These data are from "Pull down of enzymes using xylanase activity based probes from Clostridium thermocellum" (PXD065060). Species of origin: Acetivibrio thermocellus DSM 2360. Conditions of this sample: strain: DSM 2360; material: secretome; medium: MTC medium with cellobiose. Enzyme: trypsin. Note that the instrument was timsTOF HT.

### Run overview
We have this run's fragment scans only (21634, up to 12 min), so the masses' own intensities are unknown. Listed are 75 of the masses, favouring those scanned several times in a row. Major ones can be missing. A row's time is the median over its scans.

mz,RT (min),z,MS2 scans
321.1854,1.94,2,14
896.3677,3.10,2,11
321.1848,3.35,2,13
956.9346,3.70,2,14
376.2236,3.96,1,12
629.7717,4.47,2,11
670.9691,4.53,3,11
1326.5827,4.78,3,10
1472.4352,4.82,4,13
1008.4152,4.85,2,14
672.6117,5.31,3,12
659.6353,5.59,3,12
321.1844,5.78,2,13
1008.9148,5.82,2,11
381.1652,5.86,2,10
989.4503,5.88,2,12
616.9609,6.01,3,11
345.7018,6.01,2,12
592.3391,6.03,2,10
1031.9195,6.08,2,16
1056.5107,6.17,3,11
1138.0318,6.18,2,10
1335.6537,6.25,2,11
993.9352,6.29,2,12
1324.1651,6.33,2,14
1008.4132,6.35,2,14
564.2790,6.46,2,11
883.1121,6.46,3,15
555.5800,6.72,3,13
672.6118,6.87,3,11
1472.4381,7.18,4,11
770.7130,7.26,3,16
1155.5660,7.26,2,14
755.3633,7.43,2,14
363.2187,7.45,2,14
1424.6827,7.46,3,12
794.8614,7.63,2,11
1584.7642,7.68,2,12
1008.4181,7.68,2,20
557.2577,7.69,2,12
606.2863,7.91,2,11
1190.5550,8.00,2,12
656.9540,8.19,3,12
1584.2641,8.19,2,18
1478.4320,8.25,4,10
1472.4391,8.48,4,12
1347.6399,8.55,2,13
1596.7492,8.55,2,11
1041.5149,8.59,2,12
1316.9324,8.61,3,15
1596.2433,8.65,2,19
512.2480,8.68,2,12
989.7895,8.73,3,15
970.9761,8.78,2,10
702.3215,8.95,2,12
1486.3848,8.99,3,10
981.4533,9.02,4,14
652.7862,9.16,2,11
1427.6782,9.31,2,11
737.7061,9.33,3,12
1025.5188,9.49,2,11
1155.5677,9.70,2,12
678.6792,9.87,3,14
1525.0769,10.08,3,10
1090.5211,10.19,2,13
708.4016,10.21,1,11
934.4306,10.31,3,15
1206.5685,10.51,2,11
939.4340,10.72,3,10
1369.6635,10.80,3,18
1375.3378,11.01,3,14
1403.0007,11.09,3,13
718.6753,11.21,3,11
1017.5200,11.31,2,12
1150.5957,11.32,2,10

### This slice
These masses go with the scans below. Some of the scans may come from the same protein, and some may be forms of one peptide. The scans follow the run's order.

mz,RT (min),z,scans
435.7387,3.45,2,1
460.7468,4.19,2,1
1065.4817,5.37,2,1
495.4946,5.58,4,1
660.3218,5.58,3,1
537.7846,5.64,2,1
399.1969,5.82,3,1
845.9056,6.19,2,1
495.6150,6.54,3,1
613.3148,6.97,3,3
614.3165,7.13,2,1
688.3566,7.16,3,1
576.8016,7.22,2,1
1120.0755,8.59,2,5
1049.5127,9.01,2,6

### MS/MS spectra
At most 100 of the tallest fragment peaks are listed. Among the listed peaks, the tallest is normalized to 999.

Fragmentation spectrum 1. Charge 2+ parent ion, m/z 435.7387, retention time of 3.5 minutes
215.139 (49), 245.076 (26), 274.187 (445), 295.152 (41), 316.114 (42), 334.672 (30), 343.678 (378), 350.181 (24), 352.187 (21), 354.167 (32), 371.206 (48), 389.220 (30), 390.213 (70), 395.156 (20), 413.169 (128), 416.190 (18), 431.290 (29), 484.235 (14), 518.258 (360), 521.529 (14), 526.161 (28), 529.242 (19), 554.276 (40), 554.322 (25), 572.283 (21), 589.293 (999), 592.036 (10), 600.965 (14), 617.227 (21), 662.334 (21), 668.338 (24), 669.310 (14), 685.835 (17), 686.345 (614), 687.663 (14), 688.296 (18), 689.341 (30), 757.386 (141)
Annotated peaks: 274.187 = y(2); 589.293 = y(5); 295.152 = y(5)^2; 686.345 = y(6); 343.678 = y(6)^2; 757.386 = y(7); 668.338 = y(6)-18; 334.672 = y(6)-18^2; 316.114 = int GQ(deam)E; 413.169 = int PGQ(deam)E
Shortlist: {"LAPGQ(deam)EVR": "90%"}
Source protein: Glutamine--tRNA ligase (glnS, A3DDX2)

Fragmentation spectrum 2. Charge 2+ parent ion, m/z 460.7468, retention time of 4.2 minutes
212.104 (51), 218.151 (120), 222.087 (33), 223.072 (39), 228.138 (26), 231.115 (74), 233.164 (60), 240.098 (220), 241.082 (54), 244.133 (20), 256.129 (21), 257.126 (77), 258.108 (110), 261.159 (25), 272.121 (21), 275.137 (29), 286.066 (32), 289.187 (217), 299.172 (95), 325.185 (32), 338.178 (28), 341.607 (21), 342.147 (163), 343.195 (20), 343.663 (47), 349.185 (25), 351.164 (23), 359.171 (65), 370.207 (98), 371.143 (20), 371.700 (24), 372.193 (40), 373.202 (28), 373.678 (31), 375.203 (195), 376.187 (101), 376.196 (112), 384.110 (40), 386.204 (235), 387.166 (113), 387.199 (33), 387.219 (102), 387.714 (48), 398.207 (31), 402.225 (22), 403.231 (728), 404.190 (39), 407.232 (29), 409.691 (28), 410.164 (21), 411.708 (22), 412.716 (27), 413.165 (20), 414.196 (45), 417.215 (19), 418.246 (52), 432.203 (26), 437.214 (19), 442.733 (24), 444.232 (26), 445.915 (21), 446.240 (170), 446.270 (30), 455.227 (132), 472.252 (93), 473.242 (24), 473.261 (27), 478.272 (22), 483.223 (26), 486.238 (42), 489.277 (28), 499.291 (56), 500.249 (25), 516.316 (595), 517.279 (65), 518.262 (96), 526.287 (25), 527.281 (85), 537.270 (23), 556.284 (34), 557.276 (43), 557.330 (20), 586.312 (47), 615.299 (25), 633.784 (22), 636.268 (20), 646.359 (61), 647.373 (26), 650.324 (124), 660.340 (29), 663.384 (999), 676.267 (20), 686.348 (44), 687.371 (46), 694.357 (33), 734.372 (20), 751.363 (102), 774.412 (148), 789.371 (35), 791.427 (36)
Annotated peaks: none made
Shortlist: not identified

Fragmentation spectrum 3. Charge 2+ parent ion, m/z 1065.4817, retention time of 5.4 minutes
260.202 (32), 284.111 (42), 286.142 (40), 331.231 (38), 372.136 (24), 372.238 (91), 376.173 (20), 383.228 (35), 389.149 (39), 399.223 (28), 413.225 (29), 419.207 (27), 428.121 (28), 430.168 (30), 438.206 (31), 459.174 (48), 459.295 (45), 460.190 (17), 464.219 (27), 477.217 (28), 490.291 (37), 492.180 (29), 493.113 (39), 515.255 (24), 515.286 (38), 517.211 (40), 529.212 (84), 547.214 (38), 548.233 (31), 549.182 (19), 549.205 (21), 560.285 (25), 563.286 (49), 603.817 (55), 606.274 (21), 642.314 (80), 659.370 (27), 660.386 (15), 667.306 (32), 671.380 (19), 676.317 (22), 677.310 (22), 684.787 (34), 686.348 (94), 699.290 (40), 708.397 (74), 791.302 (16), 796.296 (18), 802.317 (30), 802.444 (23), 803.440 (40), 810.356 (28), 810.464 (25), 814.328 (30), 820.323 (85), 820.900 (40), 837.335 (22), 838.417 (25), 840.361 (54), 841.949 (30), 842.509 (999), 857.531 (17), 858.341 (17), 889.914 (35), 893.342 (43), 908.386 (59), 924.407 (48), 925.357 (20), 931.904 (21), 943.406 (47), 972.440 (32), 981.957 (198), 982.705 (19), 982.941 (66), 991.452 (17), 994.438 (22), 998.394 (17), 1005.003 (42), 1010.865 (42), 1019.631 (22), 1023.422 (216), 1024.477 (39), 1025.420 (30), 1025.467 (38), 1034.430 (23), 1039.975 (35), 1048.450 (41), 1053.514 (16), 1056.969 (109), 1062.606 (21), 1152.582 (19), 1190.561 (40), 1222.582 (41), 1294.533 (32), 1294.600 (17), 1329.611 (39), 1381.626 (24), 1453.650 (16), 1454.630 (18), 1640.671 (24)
Annotated peaks: 260.202 = y(2); 331.231 = y(3); 459.295 = y(4); 1222.582 = y(11); 1453.650 = y(13); 972.440 = y(17)^2; 286.142 = b(3); 399.223 = b(4); 677.310 = b(6); 837.335 = b(7); 908.386 = b(8); 1294.533 = b(12); 1056.969 = precursor-17^2
Shortlist: {"ADVIYDC(cam)AGNNTTM(ox)EQAIK": "90%"}
Source protein: Alcohol dehydrogenase GroES domain protein (Cthe_0388, A3DCE7)

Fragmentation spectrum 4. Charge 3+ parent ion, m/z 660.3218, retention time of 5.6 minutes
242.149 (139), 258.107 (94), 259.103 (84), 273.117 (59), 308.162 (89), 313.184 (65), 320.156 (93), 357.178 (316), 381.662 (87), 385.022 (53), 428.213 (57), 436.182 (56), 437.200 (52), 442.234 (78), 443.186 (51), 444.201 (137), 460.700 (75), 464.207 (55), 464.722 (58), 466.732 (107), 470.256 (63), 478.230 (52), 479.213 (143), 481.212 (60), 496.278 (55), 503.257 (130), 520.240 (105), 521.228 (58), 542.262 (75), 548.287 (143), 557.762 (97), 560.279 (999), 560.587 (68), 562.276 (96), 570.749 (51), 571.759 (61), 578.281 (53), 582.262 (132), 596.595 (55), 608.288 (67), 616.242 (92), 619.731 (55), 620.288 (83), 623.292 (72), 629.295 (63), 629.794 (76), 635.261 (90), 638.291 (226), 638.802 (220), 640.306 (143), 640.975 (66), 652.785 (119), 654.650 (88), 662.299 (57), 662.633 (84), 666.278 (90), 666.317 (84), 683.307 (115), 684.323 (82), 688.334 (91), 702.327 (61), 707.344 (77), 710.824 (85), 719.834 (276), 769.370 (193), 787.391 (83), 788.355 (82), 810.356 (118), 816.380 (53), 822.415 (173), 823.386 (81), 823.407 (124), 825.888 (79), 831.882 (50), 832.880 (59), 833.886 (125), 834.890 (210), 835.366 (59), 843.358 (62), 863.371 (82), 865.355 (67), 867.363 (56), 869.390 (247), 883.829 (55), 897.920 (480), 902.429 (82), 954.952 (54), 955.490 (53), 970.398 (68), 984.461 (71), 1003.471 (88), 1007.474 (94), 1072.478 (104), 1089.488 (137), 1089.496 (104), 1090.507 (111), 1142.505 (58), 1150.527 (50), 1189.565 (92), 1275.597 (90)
Annotated peaks: 548.287 = y(4); 1089.496 = y(9); 1275.597 = y(11); 638.291 = y(11)^2; 719.834 = y(12)^2; 769.370 = y(13)^2; 833.886 = y(14)^2; 869.390 = y(15)^2; 897.920 = y(16)^2; 242.149 = b(3); 313.184 = b(4); 442.234 = b(5); 984.461 = y(8)-18; 1072.478 = y(9)-17; 629.295 = y(11)-18^2; 629.794 = y(11)-17^2; 710.824 = y(12)-18^2; 707.344 = b(14)-18^2; 654.650 = precursor-17^3; 258.107 = int GAE; 357.178 = int GAEV; 437.200 = int YSVS; 479.213 = int EVYS; 1090.507 = y(9) iso1
Shortlist: {"ALGAEVYSVSTDTHYTHK": "90%"}
Source protein: Alkyl hydroperoxide reductase C (Cthe_1965, A3DGV4)

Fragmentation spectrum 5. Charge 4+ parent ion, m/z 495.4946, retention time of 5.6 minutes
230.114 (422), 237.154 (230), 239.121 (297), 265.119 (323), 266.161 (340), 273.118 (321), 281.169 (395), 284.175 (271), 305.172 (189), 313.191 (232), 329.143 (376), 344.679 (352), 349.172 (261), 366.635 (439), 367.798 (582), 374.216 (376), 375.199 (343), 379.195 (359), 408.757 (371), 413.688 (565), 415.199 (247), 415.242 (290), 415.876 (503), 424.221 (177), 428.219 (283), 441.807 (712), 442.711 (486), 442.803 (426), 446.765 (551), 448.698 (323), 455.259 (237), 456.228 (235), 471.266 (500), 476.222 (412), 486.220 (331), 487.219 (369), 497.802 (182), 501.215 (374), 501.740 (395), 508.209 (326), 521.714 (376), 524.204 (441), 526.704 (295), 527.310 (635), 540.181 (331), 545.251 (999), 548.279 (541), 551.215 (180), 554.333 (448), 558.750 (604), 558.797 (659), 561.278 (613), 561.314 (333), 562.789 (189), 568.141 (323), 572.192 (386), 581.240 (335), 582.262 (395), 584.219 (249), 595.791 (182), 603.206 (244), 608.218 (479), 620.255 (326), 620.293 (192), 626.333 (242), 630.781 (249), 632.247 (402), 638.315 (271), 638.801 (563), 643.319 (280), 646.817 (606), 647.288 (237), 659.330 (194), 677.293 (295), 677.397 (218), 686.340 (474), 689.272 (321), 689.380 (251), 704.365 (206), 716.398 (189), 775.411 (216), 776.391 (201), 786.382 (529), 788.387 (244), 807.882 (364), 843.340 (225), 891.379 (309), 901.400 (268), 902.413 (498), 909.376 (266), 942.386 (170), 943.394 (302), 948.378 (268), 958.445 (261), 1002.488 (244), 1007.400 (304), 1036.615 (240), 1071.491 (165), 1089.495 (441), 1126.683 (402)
Same neutral mass as scan 4, in a different charge state and at about the same time. Recurring here: scan 4's b(4), y(4) and y(9).
Annotated peaks: 284.175 = y(2); 548.279 = y(4); 786.382 = y(6); 901.400 = y(7); 501.740 = y(8)^2; 1089.495 = y(9); 545.251 = y(9)^2; 313.191 = b(4); 704.365 = b(7); 266.161 = y(2)-18; 1071.491 = y(9)-18; 424.221 = b(5)-18; 686.340 = b(7)-18
Shortlist: {"ALGAEVYSVSTDTHYTHK": "90%"}
Source protein: Alkyl hydroperoxide reductase C (Cthe_1965, A3DGV4)

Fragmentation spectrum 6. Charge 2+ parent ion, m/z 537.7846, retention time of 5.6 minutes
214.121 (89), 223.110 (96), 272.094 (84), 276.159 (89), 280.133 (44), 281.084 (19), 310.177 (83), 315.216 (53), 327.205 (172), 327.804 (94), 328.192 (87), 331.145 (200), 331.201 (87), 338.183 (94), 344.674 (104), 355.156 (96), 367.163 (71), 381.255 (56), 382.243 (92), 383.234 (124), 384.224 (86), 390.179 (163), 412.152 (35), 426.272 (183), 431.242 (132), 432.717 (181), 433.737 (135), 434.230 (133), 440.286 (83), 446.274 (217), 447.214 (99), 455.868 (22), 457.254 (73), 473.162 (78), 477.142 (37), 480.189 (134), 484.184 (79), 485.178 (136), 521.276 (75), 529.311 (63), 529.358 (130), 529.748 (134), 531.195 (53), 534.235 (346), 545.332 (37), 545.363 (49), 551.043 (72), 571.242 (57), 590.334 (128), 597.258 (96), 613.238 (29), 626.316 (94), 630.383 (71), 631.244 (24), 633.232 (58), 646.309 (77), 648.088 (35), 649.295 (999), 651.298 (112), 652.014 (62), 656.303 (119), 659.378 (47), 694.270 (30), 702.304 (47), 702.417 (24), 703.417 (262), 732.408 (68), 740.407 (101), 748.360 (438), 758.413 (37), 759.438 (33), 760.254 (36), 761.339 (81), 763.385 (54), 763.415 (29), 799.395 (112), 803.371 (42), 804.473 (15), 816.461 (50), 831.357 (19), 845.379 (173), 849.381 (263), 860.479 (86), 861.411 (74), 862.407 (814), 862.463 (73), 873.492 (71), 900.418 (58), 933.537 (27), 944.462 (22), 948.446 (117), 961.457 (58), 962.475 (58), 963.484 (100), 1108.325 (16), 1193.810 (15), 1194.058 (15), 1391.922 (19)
Annotated peaks: 649.295 = y(6); 748.360 = y(7); 862.407 = y(8); 327.205 = b(3); 426.272 = b(4); 845.379 = y(8)-17; 944.462 = y(9)-17; 310.177 = b(3)-17; 331.145 = int LGC(cam); 384.224 = int NVLG
Shortlist: {"IVNVLGC(cam)DGK": "90%"}
Source protein: Fructose-bisphosphate aldolase (Cthe_0349, A3DCA8)

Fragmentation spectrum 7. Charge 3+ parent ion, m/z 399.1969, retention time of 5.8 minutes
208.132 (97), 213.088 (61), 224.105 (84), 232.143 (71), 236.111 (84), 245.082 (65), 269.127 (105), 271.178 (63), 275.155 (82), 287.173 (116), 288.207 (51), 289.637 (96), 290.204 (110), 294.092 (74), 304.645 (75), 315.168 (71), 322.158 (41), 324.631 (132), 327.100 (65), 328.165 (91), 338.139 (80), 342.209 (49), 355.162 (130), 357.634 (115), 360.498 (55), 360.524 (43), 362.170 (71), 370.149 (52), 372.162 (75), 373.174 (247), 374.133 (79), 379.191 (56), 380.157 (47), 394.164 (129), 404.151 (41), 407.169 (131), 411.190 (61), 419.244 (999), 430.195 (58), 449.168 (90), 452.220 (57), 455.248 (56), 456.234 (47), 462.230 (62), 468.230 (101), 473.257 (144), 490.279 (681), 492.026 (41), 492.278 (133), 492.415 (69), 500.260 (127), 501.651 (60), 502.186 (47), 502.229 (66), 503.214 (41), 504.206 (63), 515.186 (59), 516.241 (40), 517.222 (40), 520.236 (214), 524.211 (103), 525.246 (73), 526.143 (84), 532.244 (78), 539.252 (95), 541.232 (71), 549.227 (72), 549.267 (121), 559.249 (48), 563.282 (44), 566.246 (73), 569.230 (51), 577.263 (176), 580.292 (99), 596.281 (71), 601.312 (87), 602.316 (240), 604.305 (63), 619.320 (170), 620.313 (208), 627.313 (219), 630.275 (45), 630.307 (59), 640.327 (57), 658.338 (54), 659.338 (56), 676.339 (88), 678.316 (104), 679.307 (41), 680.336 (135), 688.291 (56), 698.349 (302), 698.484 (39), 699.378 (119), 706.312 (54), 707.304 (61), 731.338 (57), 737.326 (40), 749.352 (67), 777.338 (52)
Annotated peaks: 288.207 = y(2); 419.244 = y(3); 490.279 = y(4); 619.320 = y(5); 676.339 = y(6); 373.174 = b(3); 520.236 = b(4); 577.263 = b(5); 706.312 = b(6); 777.338 = b(7); 271.178 = y(2)-17; 473.257 = y(4)-17; 601.312 = y(5)-18; 658.338 = y(6)-18; 525.246 = y(9)-18^2; 355.162 = b(3)-18; 502.229 = b(4)-18; 503.214 = b(4)-17; 559.249 = b(5)-18; 688.291 = b(6)-18; 549.267 = a(5); 449.168 = int EDFG
Shortlist: {"KEDFGEAMLR": "99%"}
Source protein: Alcohol dehydrogenase GroES domain protein (Cthe_0388, A3DCE7)

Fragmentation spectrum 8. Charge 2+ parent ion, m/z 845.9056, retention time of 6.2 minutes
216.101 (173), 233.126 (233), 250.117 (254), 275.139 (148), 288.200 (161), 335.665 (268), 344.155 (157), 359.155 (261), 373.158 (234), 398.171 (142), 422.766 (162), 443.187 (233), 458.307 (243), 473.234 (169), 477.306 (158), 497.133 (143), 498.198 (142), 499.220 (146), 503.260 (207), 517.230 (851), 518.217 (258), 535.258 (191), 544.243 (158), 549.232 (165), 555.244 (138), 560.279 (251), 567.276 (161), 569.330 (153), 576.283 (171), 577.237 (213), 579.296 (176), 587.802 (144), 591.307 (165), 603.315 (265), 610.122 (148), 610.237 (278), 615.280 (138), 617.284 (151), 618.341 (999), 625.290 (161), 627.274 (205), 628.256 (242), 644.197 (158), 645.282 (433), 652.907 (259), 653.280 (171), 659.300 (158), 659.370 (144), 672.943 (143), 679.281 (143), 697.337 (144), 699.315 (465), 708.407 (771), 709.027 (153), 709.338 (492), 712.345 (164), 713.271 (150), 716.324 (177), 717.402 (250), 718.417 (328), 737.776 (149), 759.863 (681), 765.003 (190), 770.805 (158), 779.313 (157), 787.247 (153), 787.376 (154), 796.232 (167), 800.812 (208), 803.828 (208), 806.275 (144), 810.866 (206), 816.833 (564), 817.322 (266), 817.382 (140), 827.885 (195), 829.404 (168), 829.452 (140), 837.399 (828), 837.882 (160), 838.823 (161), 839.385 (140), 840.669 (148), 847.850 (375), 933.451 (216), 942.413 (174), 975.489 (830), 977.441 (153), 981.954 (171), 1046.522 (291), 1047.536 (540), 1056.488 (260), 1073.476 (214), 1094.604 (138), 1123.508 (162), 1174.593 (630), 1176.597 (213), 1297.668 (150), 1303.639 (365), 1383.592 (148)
Annotated peaks: 288.200 = y(2); 458.307 = y(4); 618.341 = y(5); 717.402 = y(6); 975.489 = y(8); 1046.522 = y(9); 1174.593 = y(10); 587.802 = y(10)^2; 1303.639 = y(11); 709.338 = y(12)^2; 759.863 = y(13)^2; 517.230 = b(5); 645.282 = b(6); 716.324 = b(7); 1073.476 = b(10); 579.296 = y(10)-17^2; 499.220 = b(5)-18; 627.274 = b(6)-18; 628.256 = b(6)-17; 617.284 = a(6); 837.399 = precursor-17^2; 443.187 = int NEQA
Shortlist: {"TATNEQAEEVC(cam)GIIR": "99%"}
Source protein: Triosephosphate isomerase (tpiA, A3DBQ1)

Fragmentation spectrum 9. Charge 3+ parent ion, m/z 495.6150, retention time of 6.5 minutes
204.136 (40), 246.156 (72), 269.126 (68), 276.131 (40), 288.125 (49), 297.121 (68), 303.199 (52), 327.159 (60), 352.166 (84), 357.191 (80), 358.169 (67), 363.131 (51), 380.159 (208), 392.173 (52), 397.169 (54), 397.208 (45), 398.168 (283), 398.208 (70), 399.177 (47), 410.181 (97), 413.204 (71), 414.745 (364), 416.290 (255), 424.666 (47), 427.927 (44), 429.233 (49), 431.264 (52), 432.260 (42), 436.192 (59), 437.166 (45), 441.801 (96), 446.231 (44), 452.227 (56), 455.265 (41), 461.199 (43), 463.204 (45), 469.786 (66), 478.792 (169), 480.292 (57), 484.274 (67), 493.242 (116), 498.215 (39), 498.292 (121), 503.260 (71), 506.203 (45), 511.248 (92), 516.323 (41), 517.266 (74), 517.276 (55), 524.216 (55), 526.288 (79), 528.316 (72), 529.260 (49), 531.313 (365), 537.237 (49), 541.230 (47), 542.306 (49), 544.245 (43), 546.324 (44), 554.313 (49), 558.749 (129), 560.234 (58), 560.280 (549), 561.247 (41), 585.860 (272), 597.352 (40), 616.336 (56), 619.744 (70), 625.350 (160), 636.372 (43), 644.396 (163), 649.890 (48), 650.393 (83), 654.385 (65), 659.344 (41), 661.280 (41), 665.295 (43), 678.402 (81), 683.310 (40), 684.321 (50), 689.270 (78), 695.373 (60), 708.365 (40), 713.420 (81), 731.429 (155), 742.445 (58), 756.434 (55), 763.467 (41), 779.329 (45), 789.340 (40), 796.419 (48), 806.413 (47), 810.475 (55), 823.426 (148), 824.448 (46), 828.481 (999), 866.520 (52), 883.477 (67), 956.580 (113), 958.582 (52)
Annotated peaks: 204.136 = y(2); 303.199 = y(3); 416.290 = y(4); 531.313 = y(5); 644.396 = y(6); 731.429 = y(7); 828.481 = y(8); 414.745 = y(8)^2; 956.580 = y(9); 478.792 = y(9)^2; 585.860 = y(11)^2; 649.890 = y(13)^2; 678.402 = y(14)^2; 529.260 = b(6); 713.420 = y(7)-18; 810.475 = y(8)-18; 469.786 = y(9)-18^2; 297.121 = b(4)-18; 398.168 = b(5)-18; 511.248 = b(6)-18; 823.426 = b(9)-18; 413.204 = int PSID; 429.233 = int SIDL; 526.288 = int PSIDL
Shortlist: {"EGGATLKPSIDLVGK": "99%"}
Source protein: Alkyl hydroperoxide reductase C (Cthe_1965, A3DGV4)

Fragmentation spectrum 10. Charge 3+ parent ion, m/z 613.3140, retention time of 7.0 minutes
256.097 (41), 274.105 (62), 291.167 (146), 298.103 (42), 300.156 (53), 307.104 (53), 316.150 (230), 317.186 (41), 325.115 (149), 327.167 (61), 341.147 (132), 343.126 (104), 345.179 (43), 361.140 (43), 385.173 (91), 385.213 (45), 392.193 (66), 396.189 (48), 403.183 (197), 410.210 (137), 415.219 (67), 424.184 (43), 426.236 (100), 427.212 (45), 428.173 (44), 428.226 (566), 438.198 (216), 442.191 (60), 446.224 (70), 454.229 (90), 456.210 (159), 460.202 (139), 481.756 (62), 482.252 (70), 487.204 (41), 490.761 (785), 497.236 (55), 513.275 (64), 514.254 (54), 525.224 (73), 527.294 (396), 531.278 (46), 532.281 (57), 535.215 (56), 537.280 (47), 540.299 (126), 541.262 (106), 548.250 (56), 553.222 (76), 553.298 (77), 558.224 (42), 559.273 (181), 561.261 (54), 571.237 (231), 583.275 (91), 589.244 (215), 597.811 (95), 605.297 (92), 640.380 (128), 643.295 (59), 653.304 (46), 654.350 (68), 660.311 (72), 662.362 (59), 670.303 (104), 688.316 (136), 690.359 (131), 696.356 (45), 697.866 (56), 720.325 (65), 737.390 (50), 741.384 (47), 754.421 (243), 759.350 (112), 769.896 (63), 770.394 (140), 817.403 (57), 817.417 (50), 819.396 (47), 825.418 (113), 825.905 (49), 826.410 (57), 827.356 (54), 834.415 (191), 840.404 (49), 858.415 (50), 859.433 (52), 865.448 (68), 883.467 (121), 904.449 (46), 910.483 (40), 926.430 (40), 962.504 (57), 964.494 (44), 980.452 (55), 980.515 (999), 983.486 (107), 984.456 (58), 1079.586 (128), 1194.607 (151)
Annotated peaks: 865.448 = y(7); 541.262 = y(9)^2; 1194.607 = y(10); 597.811 = y(10)^2; 654.350 = y(11)^2; 769.896 = y(14)^2; 537.280 = y(15)^3; 300.156 = b(3); 456.210 = b(5)-18
Shortlist: {"IDASSGIISEYIPDTTR": "90%"}
Source protein: Ricin B lectin (Cthe_0661, A3DD67)

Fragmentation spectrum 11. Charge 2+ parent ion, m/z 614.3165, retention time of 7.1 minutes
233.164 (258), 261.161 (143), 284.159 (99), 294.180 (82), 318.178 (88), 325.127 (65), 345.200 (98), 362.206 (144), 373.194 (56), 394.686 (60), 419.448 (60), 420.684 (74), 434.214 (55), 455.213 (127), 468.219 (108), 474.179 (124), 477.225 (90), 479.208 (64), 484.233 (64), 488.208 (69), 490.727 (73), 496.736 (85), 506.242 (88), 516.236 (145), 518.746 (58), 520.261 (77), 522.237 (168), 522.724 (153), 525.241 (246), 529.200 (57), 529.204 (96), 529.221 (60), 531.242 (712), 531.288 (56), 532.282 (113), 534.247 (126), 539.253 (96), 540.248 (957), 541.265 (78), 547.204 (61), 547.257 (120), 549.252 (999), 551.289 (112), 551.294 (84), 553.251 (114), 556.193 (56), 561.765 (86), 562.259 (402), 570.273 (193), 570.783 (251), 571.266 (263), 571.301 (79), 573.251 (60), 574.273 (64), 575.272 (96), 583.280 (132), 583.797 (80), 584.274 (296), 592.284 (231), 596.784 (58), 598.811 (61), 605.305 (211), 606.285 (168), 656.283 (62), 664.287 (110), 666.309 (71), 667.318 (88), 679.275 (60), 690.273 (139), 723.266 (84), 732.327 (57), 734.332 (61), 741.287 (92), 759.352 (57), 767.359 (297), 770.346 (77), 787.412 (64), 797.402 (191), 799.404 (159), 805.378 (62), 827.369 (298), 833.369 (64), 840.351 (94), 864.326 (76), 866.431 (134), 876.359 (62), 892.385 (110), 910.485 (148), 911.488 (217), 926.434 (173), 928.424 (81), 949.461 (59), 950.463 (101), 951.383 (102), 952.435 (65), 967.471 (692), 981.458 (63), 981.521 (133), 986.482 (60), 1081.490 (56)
Annotated peaks: 294.180 = y(2); 666.309 = y(5); 767.359 = y(6); 866.431 = y(7); 967.471 = y(8); 484.233 = y(8)^2; 261.161 = b(2); 362.206 = b(3); 949.461 = y(8)-18; 950.463 = y(8)-17; 233.164 = a(2); 605.305 = precursor-18^2
Shortlist: {"FITVTEQDFK": "98%"}
Source protein: Alkyl hydroperoxide reductase C (Cthe_1965, A3DGV4)

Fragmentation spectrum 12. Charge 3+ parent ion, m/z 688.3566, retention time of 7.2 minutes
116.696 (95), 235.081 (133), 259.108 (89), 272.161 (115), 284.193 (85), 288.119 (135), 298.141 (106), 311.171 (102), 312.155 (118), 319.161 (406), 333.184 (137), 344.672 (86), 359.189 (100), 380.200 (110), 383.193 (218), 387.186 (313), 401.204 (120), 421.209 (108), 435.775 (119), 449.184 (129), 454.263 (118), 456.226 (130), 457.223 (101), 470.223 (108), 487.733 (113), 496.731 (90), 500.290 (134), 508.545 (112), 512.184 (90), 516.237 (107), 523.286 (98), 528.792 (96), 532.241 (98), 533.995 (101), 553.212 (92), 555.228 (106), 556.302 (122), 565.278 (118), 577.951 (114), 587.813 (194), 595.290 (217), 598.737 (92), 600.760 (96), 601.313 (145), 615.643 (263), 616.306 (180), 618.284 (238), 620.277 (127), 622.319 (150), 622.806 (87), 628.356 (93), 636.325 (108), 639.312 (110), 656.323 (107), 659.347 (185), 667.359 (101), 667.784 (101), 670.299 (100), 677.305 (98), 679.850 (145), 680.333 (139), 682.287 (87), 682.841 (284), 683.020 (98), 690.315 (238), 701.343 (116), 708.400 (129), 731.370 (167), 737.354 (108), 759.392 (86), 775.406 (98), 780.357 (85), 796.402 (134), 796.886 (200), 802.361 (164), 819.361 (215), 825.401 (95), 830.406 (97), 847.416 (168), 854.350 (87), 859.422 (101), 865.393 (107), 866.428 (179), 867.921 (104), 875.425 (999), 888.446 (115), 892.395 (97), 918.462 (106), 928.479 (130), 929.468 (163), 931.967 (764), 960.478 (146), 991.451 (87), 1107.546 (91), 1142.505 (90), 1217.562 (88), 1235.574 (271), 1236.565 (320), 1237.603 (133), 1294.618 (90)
Annotated peaks: 319.161 = y(3); 456.226 = y(4); 690.315 = y(6); 819.361 = y(7); 991.451 = y(9); 1235.574 = y(11); 618.284 = y(11)^2; 796.402 = y(14)^2; 875.425 = y(16)^2; 931.967 = y(17)^2; 601.313 = b(6); 1217.562 = y(11)-18; 866.428 = y(16)-18^2; 454.263 = b(5)-18; 272.161 = int IGT; 288.119 = int GTE; 387.186 = int GTEV; 401.204 = int IGTE
Shortlist: {"SLIGTEVKPFTAEAYHN(deam)GK": "70%"}
Source protein: Alkyl hydroperoxide reductase C (Cthe_1965, A3DGV4), if the peptide is right

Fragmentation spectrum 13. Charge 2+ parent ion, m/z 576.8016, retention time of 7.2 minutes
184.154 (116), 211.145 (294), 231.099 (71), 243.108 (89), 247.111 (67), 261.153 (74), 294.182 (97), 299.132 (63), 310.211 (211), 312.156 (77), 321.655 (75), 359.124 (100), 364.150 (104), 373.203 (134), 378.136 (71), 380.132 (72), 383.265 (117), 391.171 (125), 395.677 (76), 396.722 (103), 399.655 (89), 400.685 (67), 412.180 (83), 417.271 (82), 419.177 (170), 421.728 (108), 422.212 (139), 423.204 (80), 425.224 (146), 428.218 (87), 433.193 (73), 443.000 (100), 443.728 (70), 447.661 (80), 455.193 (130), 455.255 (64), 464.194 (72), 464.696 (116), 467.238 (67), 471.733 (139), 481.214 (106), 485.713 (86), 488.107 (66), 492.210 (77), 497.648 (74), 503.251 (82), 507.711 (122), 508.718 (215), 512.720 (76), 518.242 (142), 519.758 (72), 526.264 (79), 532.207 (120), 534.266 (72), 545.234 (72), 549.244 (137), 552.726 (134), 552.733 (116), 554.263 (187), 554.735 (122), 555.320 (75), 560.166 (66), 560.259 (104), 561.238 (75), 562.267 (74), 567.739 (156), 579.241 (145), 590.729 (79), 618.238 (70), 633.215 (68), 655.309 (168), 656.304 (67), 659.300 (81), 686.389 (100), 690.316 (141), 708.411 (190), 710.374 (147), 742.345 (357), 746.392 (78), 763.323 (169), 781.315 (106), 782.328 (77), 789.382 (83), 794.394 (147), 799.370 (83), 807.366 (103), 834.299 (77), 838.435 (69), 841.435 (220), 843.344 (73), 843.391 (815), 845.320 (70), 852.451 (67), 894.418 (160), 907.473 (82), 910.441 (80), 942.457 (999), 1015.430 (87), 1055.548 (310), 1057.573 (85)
Annotated peaks: 294.182 = y(2); 425.224 = y(3); 554.263 = y(4); 655.309 = y(5); 742.345 = y(6); 843.391 = y(7); 942.457 = y(8); 471.733 = y(8)^2; 1055.548 = y(9); 211.145 = b(2); 310.211 = b(3); 519.758 = y(9)-17^2; 710.374 = b(7)-18; 419.177 = int TSTE
Shortlist: {"PLVTSTEMFK": "99%"}
Source protein: Fructose-bisphosphate aldolase (Cthe_0349, A3DCA8)

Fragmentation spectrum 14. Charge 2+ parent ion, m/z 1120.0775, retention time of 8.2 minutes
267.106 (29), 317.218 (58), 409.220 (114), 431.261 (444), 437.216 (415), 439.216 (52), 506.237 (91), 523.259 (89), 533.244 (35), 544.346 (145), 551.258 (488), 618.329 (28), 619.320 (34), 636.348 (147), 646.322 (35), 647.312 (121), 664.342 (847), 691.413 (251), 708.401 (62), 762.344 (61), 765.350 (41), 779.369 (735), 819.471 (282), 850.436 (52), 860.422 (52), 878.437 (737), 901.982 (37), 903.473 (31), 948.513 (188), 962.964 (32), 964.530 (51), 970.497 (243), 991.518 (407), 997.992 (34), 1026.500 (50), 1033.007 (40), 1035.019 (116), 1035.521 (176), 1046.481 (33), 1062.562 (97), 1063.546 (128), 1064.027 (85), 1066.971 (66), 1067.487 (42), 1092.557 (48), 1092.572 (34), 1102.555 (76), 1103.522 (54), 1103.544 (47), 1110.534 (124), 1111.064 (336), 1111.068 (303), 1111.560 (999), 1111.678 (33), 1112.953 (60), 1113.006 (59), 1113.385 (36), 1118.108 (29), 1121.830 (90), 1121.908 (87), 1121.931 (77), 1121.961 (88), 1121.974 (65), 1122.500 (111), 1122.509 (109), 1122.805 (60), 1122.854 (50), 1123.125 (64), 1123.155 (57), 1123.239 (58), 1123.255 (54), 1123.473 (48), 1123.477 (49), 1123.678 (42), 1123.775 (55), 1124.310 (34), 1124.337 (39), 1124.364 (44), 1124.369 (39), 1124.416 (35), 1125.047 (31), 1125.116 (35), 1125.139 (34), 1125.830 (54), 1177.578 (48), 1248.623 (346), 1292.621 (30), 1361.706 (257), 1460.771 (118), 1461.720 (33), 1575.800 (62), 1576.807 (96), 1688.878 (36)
Annotated peaks: none made
Shortlist: unidentified

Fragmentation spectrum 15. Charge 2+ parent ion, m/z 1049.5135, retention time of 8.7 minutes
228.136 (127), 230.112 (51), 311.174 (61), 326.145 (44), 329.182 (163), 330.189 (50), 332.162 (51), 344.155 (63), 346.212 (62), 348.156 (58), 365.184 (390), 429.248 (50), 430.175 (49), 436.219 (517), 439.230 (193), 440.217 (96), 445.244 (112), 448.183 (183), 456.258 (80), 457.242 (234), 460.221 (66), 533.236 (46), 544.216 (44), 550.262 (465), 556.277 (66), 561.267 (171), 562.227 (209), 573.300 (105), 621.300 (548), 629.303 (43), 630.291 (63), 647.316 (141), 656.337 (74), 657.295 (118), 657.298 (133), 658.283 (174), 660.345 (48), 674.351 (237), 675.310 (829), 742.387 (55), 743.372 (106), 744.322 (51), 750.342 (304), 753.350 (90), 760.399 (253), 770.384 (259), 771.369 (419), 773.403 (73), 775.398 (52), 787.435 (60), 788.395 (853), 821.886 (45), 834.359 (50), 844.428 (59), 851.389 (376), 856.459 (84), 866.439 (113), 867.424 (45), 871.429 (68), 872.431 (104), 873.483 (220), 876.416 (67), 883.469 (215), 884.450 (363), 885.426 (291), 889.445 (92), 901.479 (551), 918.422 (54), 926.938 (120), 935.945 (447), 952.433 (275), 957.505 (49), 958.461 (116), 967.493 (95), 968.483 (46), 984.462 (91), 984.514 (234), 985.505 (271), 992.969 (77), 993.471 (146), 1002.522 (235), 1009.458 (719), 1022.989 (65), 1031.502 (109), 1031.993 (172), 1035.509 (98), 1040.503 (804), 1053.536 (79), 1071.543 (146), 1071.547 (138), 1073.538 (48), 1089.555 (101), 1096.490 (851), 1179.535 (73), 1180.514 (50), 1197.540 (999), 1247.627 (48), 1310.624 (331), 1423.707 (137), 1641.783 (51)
Annotated peaks: none made
Shortlist: unidentified

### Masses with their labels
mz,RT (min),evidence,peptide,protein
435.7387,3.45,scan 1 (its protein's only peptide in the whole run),LAPGQ(deam)EVR,glnS (rests on one peptide)
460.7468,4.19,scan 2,unknown,-
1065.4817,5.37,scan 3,ADVIYDC(cam)AGNNTTM(ox)EQAIK,Alcohol dehydrogenase GroES domain protein (A3DCE7)
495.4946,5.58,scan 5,ALGAEVYSVSTDTHYTHK,Alkyl hydroperoxide reductase C (A3DGV4)
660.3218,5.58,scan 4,ALGAEVYSVSTDTHYTHK,Alkyl hydroperoxide reductase C (A3DGV4)
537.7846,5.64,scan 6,IVNVLGC(cam)DGK,Fructose-bisphosphate aldolase (A3DCA8)
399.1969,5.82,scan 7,KEDFGEAMLR,Alcohol dehydrogenase GroES domain protein (A3DCE7)
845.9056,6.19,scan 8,TATNEQAEEVC(cam)GIIR,tpiA
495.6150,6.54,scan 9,EGGATLKPSIDLVGK,Alkyl hydroperoxide reductase C (A3DGV4)
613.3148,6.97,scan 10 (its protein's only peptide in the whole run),IDASSGIISEYIPDTTR,Ricin B lectin (A3DD67) (rests on one peptide)
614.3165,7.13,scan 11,FITVTEQDFK,Alkyl hydroperoxide reductase C (A3DGV4)
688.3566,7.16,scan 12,SLIGTEVKPFTAEAYHN(deam)GK (uncertain),"Alkyl hydroperoxide reductase C (A3DGV4), if the peptide is right"
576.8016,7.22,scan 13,PLVTSTEMFK,Fructose-bisphosphate aldolase (A3DCA8)
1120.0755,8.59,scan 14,unknown,-
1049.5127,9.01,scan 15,unknown,-

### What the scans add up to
- Scans 3 and 7: 2 peptides of Alcohol dehydrogenase GroES domain protein (Cthe_0388, A3DCE7). These scans cover residues 214-223 and 230-248 of its 344 residues.
- Scans 4, 5, 9 and 11: 3 peptides of Alkyl hydroperoxide reductase C (Cthe_1965, A3DGV4). These scans cover residues 21-30, 63-80 and 172-186 of its 187 residues. Scan 12 may belong here too.
- Scans 6 and 13: 2 peptides of Fructose-bisphosphate aldolase (Cthe_0349, A3DCA8). These scans cover residues 2-11 and 299-308 of its 309 residues.